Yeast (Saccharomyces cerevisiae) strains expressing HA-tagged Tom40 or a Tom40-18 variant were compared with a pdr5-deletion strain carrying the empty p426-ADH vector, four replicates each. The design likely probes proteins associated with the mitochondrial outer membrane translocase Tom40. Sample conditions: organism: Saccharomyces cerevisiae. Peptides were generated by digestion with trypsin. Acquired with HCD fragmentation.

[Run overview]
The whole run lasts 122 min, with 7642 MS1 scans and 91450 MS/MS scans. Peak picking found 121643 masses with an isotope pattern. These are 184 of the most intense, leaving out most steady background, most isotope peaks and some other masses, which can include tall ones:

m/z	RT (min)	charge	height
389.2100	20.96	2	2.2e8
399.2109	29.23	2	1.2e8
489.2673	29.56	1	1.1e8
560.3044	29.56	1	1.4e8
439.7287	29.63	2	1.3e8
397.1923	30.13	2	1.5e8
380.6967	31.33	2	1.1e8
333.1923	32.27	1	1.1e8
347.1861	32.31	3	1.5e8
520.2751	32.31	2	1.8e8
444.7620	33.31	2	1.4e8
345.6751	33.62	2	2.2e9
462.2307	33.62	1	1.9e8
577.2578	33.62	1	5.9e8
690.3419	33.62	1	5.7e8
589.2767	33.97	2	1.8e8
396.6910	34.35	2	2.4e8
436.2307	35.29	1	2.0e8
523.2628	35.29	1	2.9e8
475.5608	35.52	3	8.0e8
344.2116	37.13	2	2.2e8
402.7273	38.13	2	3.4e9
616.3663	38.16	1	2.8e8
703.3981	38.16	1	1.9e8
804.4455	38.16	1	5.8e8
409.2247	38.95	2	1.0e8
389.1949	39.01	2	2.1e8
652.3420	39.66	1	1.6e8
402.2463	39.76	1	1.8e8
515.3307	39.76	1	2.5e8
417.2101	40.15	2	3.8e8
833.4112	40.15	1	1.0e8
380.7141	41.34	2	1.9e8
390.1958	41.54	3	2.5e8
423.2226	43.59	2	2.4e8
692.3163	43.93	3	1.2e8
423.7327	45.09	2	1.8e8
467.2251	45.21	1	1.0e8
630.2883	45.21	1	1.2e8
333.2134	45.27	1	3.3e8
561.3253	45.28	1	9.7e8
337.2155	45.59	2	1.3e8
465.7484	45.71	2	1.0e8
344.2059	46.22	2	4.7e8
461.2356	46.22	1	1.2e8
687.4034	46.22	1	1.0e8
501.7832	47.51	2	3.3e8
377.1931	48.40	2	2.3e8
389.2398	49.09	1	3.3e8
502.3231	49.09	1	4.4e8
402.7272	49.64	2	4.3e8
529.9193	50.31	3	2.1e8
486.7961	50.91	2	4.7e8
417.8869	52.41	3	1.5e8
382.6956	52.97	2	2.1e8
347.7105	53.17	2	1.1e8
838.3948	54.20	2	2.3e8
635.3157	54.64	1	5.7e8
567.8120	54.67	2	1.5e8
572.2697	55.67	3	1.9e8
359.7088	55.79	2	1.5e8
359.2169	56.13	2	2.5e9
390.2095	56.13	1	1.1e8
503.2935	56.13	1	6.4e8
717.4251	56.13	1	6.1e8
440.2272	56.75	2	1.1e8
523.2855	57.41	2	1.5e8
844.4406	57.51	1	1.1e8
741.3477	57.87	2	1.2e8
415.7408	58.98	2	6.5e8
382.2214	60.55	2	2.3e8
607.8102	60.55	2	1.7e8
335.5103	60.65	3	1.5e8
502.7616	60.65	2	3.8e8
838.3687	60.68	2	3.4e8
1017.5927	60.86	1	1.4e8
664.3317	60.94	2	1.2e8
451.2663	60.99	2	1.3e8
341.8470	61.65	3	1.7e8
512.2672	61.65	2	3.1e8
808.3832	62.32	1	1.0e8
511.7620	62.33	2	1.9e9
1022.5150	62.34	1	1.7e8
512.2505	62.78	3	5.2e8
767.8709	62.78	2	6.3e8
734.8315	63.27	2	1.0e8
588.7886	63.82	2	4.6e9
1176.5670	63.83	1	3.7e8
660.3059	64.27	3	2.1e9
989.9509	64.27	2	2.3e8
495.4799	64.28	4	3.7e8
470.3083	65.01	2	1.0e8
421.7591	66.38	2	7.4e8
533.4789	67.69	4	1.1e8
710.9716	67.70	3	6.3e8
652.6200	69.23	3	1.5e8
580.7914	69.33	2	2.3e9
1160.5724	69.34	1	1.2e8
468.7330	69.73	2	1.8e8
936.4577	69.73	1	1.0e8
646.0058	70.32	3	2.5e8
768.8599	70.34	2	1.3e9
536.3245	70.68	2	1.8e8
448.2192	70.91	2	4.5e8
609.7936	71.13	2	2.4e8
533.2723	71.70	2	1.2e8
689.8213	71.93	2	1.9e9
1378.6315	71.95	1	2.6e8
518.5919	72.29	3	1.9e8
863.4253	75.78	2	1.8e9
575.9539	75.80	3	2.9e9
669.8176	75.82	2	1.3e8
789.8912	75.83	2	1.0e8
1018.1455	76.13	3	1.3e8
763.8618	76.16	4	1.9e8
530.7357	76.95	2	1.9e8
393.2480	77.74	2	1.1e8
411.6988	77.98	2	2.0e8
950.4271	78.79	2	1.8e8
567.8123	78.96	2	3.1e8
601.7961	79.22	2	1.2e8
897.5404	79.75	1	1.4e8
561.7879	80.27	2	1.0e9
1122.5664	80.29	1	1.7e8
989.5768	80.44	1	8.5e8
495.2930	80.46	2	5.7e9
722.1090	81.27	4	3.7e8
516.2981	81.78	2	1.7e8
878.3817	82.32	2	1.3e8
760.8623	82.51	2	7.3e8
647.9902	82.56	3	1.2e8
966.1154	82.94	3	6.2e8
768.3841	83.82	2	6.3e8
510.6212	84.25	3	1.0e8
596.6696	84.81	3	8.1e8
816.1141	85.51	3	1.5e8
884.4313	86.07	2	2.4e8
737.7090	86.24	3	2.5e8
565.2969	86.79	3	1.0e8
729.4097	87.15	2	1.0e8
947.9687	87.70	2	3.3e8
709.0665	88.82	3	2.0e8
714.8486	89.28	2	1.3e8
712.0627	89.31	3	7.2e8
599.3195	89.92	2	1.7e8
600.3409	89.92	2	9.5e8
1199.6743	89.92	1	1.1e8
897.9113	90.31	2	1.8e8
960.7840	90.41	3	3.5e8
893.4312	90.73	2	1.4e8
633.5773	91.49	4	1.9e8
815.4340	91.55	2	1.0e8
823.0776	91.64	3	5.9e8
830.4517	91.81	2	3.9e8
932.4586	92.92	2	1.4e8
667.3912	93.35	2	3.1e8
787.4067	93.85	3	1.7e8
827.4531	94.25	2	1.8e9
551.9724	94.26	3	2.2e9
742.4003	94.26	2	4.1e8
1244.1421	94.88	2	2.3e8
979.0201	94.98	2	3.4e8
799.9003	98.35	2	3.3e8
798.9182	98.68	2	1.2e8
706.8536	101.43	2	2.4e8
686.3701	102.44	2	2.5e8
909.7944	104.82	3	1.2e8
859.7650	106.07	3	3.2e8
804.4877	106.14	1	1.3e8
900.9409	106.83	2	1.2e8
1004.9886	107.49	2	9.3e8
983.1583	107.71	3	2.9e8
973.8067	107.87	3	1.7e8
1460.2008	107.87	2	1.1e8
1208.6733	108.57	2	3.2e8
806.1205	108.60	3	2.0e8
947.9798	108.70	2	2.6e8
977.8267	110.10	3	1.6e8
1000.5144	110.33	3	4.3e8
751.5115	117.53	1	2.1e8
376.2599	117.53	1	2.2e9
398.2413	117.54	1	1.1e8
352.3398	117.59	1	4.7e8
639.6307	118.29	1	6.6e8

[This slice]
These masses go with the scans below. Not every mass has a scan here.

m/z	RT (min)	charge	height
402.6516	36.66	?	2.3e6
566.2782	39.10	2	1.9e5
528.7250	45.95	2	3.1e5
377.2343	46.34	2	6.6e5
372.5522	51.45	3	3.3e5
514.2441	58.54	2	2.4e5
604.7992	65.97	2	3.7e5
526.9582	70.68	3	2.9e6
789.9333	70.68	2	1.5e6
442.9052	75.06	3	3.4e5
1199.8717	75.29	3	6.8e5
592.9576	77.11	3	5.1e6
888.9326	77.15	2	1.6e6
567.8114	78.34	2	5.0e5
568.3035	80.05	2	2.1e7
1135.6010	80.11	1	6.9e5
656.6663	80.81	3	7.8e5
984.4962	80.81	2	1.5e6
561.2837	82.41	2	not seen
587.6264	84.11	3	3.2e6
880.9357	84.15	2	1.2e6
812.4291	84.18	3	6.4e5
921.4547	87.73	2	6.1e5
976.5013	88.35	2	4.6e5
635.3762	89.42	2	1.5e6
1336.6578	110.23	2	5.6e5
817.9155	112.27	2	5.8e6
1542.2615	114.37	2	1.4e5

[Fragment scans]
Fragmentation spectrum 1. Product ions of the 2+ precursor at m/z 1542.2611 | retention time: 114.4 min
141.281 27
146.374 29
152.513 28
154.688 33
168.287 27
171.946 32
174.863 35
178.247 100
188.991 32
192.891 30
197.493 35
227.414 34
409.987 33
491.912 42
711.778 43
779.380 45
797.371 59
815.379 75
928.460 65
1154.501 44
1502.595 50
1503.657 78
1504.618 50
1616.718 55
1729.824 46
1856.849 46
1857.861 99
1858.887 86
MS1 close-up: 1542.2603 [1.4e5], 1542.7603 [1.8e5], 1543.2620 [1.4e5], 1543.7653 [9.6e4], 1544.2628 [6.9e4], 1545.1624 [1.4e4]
Peptide: QAVESADLILSVGALLSDFN[Deamidated]TGSFSYSYK
Probability correct: 45%
Annotated peaks: b8-NH3 at 797.371, y10 at 1154.501, y13 at 1503.657, y14 at 1616.718, y15 at 1729.824, y17 at 1857.861

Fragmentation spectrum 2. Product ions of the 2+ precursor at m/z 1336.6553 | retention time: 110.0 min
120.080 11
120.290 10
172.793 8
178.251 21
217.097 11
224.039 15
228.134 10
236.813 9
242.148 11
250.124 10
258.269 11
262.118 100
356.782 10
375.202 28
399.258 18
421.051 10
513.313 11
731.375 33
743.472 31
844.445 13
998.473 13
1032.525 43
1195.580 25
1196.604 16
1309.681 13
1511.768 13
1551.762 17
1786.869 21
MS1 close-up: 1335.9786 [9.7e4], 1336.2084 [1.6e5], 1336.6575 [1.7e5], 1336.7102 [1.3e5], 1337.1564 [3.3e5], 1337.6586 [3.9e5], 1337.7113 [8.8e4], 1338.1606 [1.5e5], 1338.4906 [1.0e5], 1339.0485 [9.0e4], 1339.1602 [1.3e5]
Peptide: FNIQPTWSFNELYSTINNELNK
Probability correct: 90%
Annotated peaks: immonium F at 120.080, NI internal at 228.134, IQ internal at 242.148, b2 at 262.118, b3 at 375.202, y6 at 731.375, y7 at 844.445, y9 at 1032.525, y10 at 1195.580, y13 at 1551.762

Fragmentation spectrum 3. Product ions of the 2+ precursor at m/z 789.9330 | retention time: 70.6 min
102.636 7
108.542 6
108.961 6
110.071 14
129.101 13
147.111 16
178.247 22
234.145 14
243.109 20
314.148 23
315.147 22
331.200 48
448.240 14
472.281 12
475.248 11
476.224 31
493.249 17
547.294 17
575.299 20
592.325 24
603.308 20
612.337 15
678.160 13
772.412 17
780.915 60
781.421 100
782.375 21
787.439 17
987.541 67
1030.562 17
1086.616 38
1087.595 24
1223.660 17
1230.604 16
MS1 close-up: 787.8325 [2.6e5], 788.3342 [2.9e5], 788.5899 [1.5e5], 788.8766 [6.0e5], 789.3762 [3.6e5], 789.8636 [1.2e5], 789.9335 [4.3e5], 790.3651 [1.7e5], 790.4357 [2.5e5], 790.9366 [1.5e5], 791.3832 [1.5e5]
Peptide: QNLHVSIAIASNPSK
Probability correct: 99%
Annotated peaks: immonium H at 110.071, y1-H2O at 129.101, y1 at 147.111, y2 at 234.145, b2 at 243.109, y3 at 331.200, b4-H2O at 475.248, b4-NH3 at 476.224, b4 at 493.249, b5-NH3 at 575.299, b5 at 592.325, y6 at 603.308, y12++ at 612.337, prec-H2O++ at 780.915, prec-NH3++ at 781.421, y8 at 787.439, y10 at 987.541, b10-NH3 at 1030.562, y11 at 1086.616, y12 at 1223.660

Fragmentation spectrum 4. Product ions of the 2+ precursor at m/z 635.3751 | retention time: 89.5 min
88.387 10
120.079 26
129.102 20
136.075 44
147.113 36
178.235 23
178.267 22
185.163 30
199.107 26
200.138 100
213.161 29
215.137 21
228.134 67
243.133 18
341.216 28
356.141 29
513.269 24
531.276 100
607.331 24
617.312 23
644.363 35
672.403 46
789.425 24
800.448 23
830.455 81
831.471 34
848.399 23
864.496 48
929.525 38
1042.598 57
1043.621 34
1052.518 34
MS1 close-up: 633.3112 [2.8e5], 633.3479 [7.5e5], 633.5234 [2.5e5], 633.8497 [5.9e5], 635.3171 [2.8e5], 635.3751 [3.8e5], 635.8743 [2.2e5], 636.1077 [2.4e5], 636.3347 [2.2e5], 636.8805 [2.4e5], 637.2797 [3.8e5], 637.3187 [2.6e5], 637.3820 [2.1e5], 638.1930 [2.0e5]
Peptide: NILVSVLPGTEK
Probability correct: 99%
Annotated peaks: y1-H2O at 129.102, y1 at 147.113, LV-CO internal at 185.163, a2 at 200.138, LV internal at 213.161, b2 at 228.134, b3 at 341.216, y5-H2O at 513.269, y5 at 531.276, y6 at 644.363, y8 at 830.455, y9 at 929.525, y10 at 1042.598

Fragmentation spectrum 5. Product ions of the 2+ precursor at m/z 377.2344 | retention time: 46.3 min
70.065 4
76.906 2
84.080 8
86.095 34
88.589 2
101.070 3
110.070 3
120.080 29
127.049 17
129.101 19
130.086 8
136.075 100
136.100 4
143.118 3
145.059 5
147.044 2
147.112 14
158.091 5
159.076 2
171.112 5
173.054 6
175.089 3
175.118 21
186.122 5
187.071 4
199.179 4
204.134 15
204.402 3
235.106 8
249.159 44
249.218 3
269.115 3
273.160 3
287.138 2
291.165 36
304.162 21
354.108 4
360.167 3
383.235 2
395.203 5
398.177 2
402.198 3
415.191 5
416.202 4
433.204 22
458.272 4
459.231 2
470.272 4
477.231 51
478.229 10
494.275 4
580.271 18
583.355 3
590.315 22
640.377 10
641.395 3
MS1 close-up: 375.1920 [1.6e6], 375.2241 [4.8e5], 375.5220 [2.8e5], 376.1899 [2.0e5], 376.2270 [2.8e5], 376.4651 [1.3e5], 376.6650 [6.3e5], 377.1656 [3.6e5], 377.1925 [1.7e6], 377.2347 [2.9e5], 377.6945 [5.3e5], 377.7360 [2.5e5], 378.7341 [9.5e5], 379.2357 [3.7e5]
Peptide: LGISHVK
Probability correct: 80%
Annotated peaks: immonium K-NH3 at 84.080, immonium L/I at 86.095, immonium H at 110.070, y1-H2O at 129.101, y1-NH3 at 130.086, a2 at 143.118, y1 at 147.112, b2 at 171.112, y3 at 383.235, y4 at 470.272, y5 at 583.355, y6 at 640.377

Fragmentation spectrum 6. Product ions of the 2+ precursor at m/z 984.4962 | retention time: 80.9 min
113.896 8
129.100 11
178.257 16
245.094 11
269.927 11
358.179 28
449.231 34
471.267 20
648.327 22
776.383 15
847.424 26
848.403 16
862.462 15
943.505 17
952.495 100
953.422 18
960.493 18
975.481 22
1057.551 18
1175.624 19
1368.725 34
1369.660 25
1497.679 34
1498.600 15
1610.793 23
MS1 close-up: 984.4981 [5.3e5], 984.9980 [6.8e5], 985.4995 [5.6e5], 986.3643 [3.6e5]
Peptide: M[Oxidation]PIIEGHDVLAQAQSGTGK
Probability correct: 90%
Annotated peaks: y1-H2O at 129.100, b2 at 245.094, b3 at 358.179, y5 at 449.231, b4 at 471.267, y7 at 648.327, y8 at 776.383, y9 at 847.424, y17++ at 862.462, prec-CH4SO++ at 952.495, y10 at 960.493, prec-H2O++ at 975.481, y16 at 1610.793

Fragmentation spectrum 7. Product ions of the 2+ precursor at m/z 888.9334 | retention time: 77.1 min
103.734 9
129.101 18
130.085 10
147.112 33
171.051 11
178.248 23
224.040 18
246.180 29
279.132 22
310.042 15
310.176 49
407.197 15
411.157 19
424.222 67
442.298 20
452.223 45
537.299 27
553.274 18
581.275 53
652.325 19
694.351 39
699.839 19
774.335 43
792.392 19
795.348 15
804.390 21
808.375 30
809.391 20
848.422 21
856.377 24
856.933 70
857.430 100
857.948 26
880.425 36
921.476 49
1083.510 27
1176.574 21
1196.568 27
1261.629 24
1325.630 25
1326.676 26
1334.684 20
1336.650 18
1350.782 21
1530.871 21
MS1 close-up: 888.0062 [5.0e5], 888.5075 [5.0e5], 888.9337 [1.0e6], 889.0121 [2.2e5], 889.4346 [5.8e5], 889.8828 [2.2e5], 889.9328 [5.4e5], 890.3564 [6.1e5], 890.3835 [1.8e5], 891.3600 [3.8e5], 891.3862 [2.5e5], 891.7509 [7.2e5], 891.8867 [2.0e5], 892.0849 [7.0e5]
Peptide: GLSGHELNLGM[Oxidation]DINYK
Probability correct: 99%
Annotated peaks: y1-H2O at 129.101, y1-NH3 at 130.085, y1 at 147.112, y2 at 310.176, y3-NH3 at 407.197, y3 at 424.222, b5 at 452.223, y4 at 537.299, a6 at 553.274, b6 at 581.275, y5 at 652.325, b7 at 694.351, y7 at 856.377, prec-CH4SO++ at 856.933, prec-CH4SO++ M+1 at 857.430, prec-NH3++ at 880.425, b9 at 921.476, y9 at 1083.510, y11 at 1325.630

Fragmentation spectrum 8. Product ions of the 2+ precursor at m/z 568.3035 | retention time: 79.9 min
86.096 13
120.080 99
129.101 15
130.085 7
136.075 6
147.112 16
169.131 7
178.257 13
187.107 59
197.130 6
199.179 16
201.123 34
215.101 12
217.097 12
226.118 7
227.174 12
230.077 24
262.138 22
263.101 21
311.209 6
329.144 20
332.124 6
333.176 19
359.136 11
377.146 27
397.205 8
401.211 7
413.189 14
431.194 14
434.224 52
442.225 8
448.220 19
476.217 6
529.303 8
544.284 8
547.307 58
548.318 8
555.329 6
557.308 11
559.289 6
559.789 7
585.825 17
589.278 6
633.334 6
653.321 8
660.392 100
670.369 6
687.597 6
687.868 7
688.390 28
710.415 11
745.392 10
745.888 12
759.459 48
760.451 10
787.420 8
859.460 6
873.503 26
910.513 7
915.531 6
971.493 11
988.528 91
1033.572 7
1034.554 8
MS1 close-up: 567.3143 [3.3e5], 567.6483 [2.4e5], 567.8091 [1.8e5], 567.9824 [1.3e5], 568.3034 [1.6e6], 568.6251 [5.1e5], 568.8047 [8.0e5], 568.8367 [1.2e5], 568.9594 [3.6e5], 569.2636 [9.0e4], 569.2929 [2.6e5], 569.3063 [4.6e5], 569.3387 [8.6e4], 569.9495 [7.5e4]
Peptide: FN[Deamidated]NVLLTADK
Probability correct: 99%
Annotated peaks: immonium L/I at 86.096, immonium F at 120.080, y1-H2O at 129.101, y1-NH3 at 130.085, y1 at 147.112, LL-CO internal at 199.179, LL internal at 227.174, N[Deamidated]N internal at 230.077, y2 at 262.138, b2 at 263.101, N[Deamidated]NV internal at 329.144, y3 at 333.176, b3-H2O at 359.136, b3 at 377.146, y4 at 434.224, a4 at 448.220, b4 at 476.217, y5 at 547.307, prec-NH3++ at 559.789, y6 at 660.392, y7 at 759.459, y8 at 873.503, y9 at 988.528

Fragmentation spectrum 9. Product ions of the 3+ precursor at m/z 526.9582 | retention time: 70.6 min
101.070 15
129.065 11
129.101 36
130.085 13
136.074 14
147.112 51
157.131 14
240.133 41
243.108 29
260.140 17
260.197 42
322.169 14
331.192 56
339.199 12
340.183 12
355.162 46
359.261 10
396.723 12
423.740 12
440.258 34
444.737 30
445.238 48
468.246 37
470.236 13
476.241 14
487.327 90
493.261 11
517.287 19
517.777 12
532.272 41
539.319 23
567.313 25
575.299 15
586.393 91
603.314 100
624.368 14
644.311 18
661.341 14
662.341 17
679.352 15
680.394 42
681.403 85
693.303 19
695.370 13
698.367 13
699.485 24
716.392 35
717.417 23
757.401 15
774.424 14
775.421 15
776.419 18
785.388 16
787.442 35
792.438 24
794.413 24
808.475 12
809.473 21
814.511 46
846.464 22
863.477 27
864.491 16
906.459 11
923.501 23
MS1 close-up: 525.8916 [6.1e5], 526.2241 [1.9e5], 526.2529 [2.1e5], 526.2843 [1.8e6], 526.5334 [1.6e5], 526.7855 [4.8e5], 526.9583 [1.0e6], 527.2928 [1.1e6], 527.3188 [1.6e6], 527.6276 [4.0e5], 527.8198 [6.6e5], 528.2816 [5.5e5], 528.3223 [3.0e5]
Same neutral mass as scan 3, at another charge and at about the same time. Shared peaks include that scan's b2, b4, y1, y3, y6 and y8.
Peptide: QNLHVSIAIASNPSK
Probability correct: 99%
Annotated peaks: a1 at 101.070, y1-H2O at 129.101, y1-NH3 at 130.085, y1 at 147.112, b2 at 243.108, y3 at 331.192, b6++ at 340.183, b7++ at 396.723, y4 at 445.238, b4 at 493.261, y5 at 532.272, b5-NH3 at 575.299, y6 at 603.314, b6-H2O at 661.341, b6 at 679.352, y7 at 716.392, b7-H2O at 774.424, b7-NH3 at 775.421, y8 at 787.442, b7 at 792.438, b8-NH3 at 846.464, b8 at 863.477

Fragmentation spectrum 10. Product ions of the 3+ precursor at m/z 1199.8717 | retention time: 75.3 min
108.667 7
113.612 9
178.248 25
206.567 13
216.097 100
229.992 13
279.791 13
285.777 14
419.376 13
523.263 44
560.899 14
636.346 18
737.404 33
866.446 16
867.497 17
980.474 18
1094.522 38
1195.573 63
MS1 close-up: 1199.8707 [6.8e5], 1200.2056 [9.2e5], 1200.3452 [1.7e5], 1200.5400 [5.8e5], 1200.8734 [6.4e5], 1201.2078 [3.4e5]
Peptide: TNLPSSSSC[+71.0371]ASHATVNTEDDSNLTNNETISNFR
Probability correct: 90%
Annotated peaks: b2 at 216.097, y4 at 523.263, y5 at 636.346, y6 at 737.404, y7 at 866.446, y8 at 980.474, y9 at 1094.522, y10 at 1195.573

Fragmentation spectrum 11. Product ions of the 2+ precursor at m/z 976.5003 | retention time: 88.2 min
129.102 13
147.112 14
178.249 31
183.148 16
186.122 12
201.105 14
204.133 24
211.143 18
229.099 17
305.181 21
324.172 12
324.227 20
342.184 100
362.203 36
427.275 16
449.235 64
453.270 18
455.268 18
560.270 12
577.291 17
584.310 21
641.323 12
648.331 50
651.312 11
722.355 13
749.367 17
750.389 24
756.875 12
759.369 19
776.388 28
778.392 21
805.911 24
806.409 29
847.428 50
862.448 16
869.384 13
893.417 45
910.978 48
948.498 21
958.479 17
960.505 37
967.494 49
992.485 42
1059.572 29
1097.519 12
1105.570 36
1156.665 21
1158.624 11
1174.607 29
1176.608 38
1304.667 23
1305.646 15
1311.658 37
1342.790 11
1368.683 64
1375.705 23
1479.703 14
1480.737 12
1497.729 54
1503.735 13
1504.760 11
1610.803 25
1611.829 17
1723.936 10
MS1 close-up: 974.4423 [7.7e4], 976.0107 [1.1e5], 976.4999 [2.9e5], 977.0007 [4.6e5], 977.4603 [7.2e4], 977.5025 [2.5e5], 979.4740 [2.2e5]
Compared with scan 6, this peptide measures about 15.99 Da lighter. Recurring here: scan 6's y5, y7, y8, y9, y10, y16 and y17++. Moved by the same mass: scan 6's b2 to 229.099, b3 to 342.184, b4 to 455.268.
Peptide: MPIIEGHDVLAQAQSGTGK
Probability correct: 99%
Annotated peaks: y1-H2O at 129.102, y1 at 147.112, PI-CO internal at 183.148, y2-H2O at 186.122, a2 at 201.105, y2 at 204.133, PI internal at 211.143, b2 at 229.099, y3 at 305.181, b3-H2O at 324.172, PII internal at 324.227, b3 at 342.184, y4 at 362.203, a4 at 427.275, y5 at 449.235, PIIE internal at 453.270, b4 at 455.268, y6-NH3 at 560.270, y6 at 577.291, b5 at 584.310, b6 at 641.323, y7 at 648.331, y15++ at 749.367, y8-NH3 at 759.369, y8 at 776.388, b7 at 778.392, y16++ at 805.911, y16++ M+1 at 806.409, y9 at 847.428, y17++ at 862.448, b8 at 893.417, y18++ at 910.978, y10 at 960.505, prec-H2O++ at 967.494, b9 at 992.485, y11 at 1059.572, b10 at 1105.570, y12 at 1174.607, b11 at 1176.608, b12 at 1304.667, y13 at 1311.658, y14 at 1368.683, b13 at 1375.705, y15-H2O at 1479.703, y15 at 1497.729, y16 at 1610.803

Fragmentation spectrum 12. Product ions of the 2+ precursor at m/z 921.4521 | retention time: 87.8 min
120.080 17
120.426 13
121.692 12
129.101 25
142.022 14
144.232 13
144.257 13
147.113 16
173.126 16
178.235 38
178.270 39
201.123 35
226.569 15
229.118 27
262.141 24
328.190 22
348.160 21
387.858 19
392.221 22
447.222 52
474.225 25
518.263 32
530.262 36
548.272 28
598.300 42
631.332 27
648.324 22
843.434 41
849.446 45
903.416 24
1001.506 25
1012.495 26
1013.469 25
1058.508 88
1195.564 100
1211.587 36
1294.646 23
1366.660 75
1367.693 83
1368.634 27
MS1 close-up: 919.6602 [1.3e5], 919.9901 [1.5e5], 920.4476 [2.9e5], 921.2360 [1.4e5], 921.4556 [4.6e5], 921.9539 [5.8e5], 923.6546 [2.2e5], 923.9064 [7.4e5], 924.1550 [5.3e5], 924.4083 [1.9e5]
Peptide: SIFEAVHGSAPDIAGQDK
Probability correct: 99%
Annotated peaks: immonium F at 120.080, y1 at 147.113, a2 at 173.126, b2 at 201.123, DI internal at 229.118, y2 at 262.141, FEA internal at 348.160, y4 at 447.222, y5 at 518.263, b5-H2O at 530.262, b5 at 548.272, y12++ at 598.300, y6 at 631.332, y8 at 843.434, y10 at 1001.506, y11 at 1058.508, y12 at 1195.564, b12 at 1211.587, y13 at 1294.646

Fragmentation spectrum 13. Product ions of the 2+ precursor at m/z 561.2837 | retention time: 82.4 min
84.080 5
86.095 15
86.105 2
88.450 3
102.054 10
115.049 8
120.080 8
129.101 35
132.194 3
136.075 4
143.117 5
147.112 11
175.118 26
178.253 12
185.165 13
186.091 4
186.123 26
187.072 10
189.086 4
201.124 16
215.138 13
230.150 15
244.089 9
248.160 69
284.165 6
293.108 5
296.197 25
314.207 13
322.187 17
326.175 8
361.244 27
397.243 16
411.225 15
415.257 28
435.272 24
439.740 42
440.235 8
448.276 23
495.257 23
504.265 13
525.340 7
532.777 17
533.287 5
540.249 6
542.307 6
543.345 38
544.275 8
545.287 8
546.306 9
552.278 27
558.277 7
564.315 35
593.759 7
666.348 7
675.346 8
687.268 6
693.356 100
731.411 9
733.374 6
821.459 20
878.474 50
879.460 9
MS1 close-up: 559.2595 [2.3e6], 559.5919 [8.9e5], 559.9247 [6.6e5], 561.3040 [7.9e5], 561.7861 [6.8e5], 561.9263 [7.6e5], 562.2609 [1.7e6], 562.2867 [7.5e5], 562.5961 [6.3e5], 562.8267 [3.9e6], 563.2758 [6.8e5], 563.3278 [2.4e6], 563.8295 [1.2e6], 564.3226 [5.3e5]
Peptide: GGEGKEELFR
Probability correct: 99%
Annotated peaks: immonium K-NH3 at 84.080, immonium L/I at 86.095, immonium E at 102.054, b2 at 115.049, immonium F at 120.080, y1 at 175.118, GK internal at 186.123, GE internal at 187.072, b3 at 244.089, y2 at 322.187, y6++ at 411.225, y3 at 435.272, y7++ at 439.740, y8-H2O++ at 495.257, y8++ at 504.265, y9++ at 532.777, b6-H2O at 540.249, y4-H2O at 546.306, prec-H2O++ at 552.278, y4 at 564.315, y5-H2O at 675.346, y5 at 693.356, y6 at 821.459, y7 at 878.474

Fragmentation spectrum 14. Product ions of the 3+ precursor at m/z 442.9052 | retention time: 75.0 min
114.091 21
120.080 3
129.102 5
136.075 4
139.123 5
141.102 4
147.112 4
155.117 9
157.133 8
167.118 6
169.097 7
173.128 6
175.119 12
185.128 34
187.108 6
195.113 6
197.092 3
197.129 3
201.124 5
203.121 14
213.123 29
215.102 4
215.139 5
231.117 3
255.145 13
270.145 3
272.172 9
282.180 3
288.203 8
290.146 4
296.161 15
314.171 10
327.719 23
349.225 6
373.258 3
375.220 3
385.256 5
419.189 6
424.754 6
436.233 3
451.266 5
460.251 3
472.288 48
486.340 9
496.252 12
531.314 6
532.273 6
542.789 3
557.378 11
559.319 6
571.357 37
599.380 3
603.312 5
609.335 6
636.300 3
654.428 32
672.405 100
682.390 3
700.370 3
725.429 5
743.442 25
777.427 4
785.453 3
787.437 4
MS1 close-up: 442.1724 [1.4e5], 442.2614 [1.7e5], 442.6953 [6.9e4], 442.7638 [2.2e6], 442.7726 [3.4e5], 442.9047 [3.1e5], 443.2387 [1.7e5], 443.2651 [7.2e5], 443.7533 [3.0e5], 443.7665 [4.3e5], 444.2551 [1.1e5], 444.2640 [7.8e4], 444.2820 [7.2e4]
Peptide: ELDRLPALEDR
Probability correct: 90%
Annotated peaks: y1 at 175.119, a2 at 215.139, y2 at 290.146, b5++ at 314.171, y3 at 419.189, b4-H2O at 496.252, y4 at 532.273, y9++ at 542.789, y5 at 603.312, b5-H2O at 609.335, y6 at 700.370, b7-H2O at 777.427

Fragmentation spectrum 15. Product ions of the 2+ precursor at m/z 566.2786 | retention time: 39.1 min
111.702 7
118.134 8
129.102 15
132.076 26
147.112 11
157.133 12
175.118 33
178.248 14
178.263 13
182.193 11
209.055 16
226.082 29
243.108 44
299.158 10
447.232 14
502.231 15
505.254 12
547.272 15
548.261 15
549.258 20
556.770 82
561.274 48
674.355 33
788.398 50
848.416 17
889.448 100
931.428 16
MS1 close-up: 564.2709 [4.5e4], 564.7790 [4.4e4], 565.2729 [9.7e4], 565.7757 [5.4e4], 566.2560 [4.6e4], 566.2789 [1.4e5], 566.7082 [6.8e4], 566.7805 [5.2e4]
Peptide: NQTNLNNASR
Probability correct: 99%
Annotated peaks: y1 at 175.118, b2-NH3 at 226.082, b2 at 243.108, y4 at 447.232, y5 at 561.274, y6 at 674.355, y7 at 788.398, y8 at 889.448

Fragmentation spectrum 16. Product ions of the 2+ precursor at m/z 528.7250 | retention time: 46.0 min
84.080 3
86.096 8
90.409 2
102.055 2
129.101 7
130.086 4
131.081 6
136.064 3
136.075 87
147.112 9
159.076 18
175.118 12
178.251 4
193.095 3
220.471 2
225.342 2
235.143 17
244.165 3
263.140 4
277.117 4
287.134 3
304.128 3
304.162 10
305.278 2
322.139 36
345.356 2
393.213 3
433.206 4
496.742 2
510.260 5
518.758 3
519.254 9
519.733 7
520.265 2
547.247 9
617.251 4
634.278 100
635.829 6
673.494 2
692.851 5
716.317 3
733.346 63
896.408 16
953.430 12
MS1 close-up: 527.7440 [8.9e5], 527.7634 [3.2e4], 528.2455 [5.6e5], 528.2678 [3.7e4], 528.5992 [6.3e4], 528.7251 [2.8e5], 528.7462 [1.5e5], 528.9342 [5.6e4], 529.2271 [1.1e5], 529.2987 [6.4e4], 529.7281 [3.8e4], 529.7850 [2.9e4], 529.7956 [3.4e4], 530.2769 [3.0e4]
Peptide: TYNMNEER
Probability correct: 65%
Annotated peaks: immonium E at 102.055, immonium Y at 136.075, y1 at 175.118, y2-NH3 at 287.134, y2 at 304.162, y3 at 433.206, y4 at 547.247

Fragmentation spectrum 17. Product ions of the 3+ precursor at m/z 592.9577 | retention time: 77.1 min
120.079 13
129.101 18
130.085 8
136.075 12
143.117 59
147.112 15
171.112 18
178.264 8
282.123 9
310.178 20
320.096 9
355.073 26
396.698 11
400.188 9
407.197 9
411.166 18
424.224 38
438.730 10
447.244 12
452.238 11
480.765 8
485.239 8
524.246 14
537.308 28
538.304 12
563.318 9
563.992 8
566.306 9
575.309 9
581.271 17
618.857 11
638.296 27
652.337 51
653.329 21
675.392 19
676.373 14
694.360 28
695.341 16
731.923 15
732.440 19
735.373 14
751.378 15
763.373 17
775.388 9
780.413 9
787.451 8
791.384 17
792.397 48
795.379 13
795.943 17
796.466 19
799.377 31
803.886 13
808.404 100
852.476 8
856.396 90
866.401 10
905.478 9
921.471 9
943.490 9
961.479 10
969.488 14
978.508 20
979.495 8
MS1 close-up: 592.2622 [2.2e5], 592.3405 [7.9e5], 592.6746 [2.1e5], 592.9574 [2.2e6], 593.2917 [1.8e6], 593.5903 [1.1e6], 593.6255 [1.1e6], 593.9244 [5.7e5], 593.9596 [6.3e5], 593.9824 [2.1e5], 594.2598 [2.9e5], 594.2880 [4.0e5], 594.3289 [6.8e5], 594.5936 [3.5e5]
The same neutral mass as scan 7, at another charge and at about the same time. The peaks in common include scan 7's b7, b9, y1, y2, y3, y4, y5 and y7.
Peptide: GLSGHELNLGM[Oxidation]DINYK
Probability correct: 99%
Annotated peaks: y1-NH3 at 130.085, immonium Y at 136.075, a2 at 143.117, y1 at 147.112, b2 at 171.112, SGH internal at 282.123, y2 at 310.178, GM[Oxidation]D internal at 320.096, y6++ at 400.188, y3-NH3 at 407.197, SGHE internal at 411.166, y3 at 424.224, b9-H2O++ at 452.238, y8++ at 485.239, y4 at 537.308, b6 at 581.271, y5 at 652.337, b7 at 694.360, y6-CH4SO at 735.373, y13-H2O++ at 751.378, b8-NH3 at 791.384, y7-CH4SO at 792.397, y14-NH3++ at 795.379, y6 at 799.377, y14++ at 803.886, b8 at 808.404, y7 at 856.396, y8-CH4SO at 905.478, b9 at 921.471, b10-NH3 at 961.479, y8 at 969.488, b10 at 978.508

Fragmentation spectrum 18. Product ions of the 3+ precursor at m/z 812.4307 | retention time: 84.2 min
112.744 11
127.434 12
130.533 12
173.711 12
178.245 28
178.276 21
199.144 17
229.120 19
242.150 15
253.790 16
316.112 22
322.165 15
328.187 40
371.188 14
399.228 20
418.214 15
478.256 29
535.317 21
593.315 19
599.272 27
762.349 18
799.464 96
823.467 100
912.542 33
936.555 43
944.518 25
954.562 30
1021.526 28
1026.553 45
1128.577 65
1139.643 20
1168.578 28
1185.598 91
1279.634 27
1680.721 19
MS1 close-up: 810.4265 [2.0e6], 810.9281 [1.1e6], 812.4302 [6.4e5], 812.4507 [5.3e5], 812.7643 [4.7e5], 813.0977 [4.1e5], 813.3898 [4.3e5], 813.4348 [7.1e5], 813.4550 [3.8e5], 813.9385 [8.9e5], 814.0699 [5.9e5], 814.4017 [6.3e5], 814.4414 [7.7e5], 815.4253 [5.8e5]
Peptide: RLEPM[Oxidation]AQLAIQFGNDSIKPYK
Probability correct: 90%
Annotated peaks: b5++ at 322.165, b3 at 399.228, b8++ at 478.256, y4 at 535.317, y9 at 1021.526, b9 at 1026.553, b10 at 1139.643, y10 at 1168.578, y11-NH3 at 1279.634

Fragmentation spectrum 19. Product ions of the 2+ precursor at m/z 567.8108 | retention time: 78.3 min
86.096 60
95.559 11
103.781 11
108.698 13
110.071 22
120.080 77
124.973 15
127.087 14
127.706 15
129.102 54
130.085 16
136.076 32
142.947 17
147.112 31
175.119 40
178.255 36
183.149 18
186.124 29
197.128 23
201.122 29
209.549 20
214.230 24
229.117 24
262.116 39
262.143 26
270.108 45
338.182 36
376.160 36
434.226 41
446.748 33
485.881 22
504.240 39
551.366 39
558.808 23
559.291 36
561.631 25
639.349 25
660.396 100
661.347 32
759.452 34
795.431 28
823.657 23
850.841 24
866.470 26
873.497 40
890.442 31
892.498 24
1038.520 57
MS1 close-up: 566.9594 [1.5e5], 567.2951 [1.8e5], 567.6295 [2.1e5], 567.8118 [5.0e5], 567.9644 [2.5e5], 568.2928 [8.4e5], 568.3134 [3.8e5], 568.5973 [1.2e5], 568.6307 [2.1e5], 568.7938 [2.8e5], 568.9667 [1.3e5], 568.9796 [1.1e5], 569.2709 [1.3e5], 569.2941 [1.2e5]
Relative to scan 8, this peptide measures about 0.99 Da lighter. The peaks in common include scan 8's y1, y2, y4, y6 and y7. Shifted by that mass: that scan's b2 to 262.116, b3 to 376.160.
Peptide: FNNVLLTADK
Probability correct: 99%
Annotated peaks: immonium L/I at 86.096, immonium F at 120.080, y1-H2O at 129.102, y1-NH3 at 130.085, y1 at 147.112, b2 at 262.116, y2 at 262.143, b3 at 376.160, y4 at 434.226, prec-H2O++ at 558.808, prec-NH3++ at 559.291, y6 at 660.396, y7 at 759.452, b8 at 873.497

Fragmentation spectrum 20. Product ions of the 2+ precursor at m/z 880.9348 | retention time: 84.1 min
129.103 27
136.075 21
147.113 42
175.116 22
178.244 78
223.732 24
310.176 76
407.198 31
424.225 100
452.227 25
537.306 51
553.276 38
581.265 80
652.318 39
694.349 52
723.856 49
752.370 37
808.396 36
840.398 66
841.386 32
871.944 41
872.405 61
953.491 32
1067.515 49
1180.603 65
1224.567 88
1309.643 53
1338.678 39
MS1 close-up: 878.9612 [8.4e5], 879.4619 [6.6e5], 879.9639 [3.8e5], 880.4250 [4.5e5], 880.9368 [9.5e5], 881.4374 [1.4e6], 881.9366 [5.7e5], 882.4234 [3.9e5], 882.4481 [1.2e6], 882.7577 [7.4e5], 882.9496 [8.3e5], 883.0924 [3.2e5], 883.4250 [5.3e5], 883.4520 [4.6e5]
Compared with scan 17, the neutral mass is about 16.00 Da lighter. The peaks in common include that scan's b6, b7, b8, y1, y2, y3 and y4. Moved by the same mass: that scan's y7 to 840.398, y8 to 953.491.
Peptide: GLSGHELNLGMDINYK
Probability correct: 99%
Annotated peaks: y1-H2O at 129.103, immonium Y at 136.075, y1 at 147.113, y2 at 310.176, y3-NH3 at 407.198, y3 at 424.225, b5 at 452.227, y4 at 537.306, a6 at 553.276, b6 at 581.265, y5 at 652.318, b7 at 694.349, y12++ at 723.856, y13++ at 752.370, b8 at 808.396, y7 at 840.398, prec-H2O++ at 871.944, prec-NH3++ at 872.405, y8 at 953.491, y9 at 1067.515, y10 at 1180.603, b12 at 1224.567, y11 at 1309.643

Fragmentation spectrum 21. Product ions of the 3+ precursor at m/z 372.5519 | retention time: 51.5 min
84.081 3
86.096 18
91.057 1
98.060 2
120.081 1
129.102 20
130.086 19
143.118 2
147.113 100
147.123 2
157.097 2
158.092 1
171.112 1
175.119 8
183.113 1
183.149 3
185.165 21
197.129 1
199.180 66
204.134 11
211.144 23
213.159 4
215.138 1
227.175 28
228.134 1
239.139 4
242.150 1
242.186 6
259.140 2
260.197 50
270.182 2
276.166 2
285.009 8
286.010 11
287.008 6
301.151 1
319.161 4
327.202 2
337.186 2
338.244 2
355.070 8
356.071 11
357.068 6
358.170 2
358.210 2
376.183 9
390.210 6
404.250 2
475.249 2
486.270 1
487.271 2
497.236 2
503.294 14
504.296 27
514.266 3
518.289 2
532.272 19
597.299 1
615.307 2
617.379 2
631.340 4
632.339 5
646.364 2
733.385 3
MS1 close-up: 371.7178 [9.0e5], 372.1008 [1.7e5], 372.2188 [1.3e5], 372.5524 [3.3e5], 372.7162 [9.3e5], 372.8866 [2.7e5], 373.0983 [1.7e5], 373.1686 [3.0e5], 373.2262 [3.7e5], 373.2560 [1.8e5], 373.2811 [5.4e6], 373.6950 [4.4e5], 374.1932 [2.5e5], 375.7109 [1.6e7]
Peptide: VGIISAGQDKK
Probability correct: 95%
Annotated peaks: immonium K-NH3 at 84.081, immonium L/I at 86.096, a2 at 129.102, y1-NH3 at 130.086, y1 at 147.113, b2 at 157.097, a3 at 242.186, b3 at 270.182, y4 at 518.289, y7 at 733.385

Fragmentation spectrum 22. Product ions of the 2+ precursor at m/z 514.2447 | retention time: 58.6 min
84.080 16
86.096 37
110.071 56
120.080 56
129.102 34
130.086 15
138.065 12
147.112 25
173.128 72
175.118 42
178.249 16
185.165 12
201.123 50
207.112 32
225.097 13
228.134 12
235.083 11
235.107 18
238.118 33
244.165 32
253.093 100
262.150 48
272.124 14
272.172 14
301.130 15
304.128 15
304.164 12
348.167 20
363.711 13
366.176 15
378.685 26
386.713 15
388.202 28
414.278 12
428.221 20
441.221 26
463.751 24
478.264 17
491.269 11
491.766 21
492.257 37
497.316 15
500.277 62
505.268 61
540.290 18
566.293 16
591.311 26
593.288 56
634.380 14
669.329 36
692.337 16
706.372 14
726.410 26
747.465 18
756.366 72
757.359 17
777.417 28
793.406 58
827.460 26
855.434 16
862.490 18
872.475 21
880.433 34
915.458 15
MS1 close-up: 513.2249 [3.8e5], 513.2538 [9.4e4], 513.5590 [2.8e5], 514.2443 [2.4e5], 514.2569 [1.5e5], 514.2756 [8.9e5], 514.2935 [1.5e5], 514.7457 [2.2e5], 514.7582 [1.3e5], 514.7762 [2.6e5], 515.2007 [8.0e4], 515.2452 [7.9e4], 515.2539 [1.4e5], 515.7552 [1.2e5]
Peptide: GDVSEVHER
Probability correct: 99%
Annotated peaks: immonium H at 110.071, y1 at 175.118, b3 at 272.124, y2 at 304.164, y6++ at 378.685, y7++ at 428.221, y3 at 441.221, y4 at 540.290, y5 at 669.329, y6 at 756.366, y7 at 855.434

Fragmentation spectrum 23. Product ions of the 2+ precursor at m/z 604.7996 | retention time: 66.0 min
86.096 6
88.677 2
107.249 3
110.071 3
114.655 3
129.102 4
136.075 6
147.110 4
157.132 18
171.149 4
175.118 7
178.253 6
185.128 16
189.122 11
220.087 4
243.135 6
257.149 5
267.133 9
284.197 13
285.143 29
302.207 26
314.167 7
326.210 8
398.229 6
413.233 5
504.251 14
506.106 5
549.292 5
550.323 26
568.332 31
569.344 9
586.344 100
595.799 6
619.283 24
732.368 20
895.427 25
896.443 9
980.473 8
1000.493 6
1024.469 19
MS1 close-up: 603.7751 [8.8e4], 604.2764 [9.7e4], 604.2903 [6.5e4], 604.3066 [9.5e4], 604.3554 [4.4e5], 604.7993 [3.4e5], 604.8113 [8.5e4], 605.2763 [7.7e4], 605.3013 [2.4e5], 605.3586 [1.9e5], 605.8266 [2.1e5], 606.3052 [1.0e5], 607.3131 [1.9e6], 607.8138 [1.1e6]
Peptide: ALEYIDSNQR
Probability correct: 99%
Annotated peaks: immonium L/I at 86.096, immonium Y at 136.075, a2 at 157.132, y1 at 175.118, b2 at 185.128, b3 at 314.167, y4 at 504.251, prec-H2O++ at 595.799, y5 at 619.283, y6 at 732.368, y7 at 895.427, y8 at 1024.469

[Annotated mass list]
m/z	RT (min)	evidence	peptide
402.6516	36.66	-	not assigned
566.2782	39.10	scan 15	NQTNLNNASR
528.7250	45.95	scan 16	TYNMNEER (uncertain)
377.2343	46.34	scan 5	LGISHVK (uncertain)
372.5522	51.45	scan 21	VGIISAGQDKK
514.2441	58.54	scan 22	GDVSEVHER
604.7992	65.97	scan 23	ALEYIDSNQR
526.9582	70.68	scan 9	QNLHVSIAIASNPSK
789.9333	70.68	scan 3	QNLHVSIAIASNPSK
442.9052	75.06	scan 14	ELDRLPALEDR
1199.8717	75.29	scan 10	TNLPSSSSC[+71.0371]ASHATVNTEDDSNLTNNETISNFR
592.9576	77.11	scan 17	GLSGHELNLGM[Oxidation]DINYK
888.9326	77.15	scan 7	GLSGHELNLGM[Oxidation]DINYK
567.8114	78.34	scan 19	FNNVLLTADK
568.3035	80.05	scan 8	FN[Deamidated]NVLLTADK
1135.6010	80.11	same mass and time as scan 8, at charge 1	FN[Deamidated]NVLLTADK
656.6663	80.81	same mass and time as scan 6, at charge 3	M[Oxidation]PIIEGHDVLAQAQSGTGK
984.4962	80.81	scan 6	M[Oxidation]PIIEGHDVLAQAQSGTGK
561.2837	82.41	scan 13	GGEGKEELFR
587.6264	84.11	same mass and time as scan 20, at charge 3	GLSGHELNLGMDINYK
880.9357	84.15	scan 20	GLSGHELNLGMDINYK
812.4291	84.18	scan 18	RLEPM[Oxidation]AQLAIQFGNDSIKPYK
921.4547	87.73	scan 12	SIFEAVHGSAPDIAGQDK
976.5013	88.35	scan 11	MPIIEGHDVLAQAQSGTGK
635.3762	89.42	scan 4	NILVSVLPGTEK
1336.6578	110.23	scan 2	FNIQPTWSFNELYSTINNELNK
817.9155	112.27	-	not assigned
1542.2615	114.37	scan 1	QAVESADLILSVGALLSDFN[Deamidated]TGSFSYSYK (only a guess)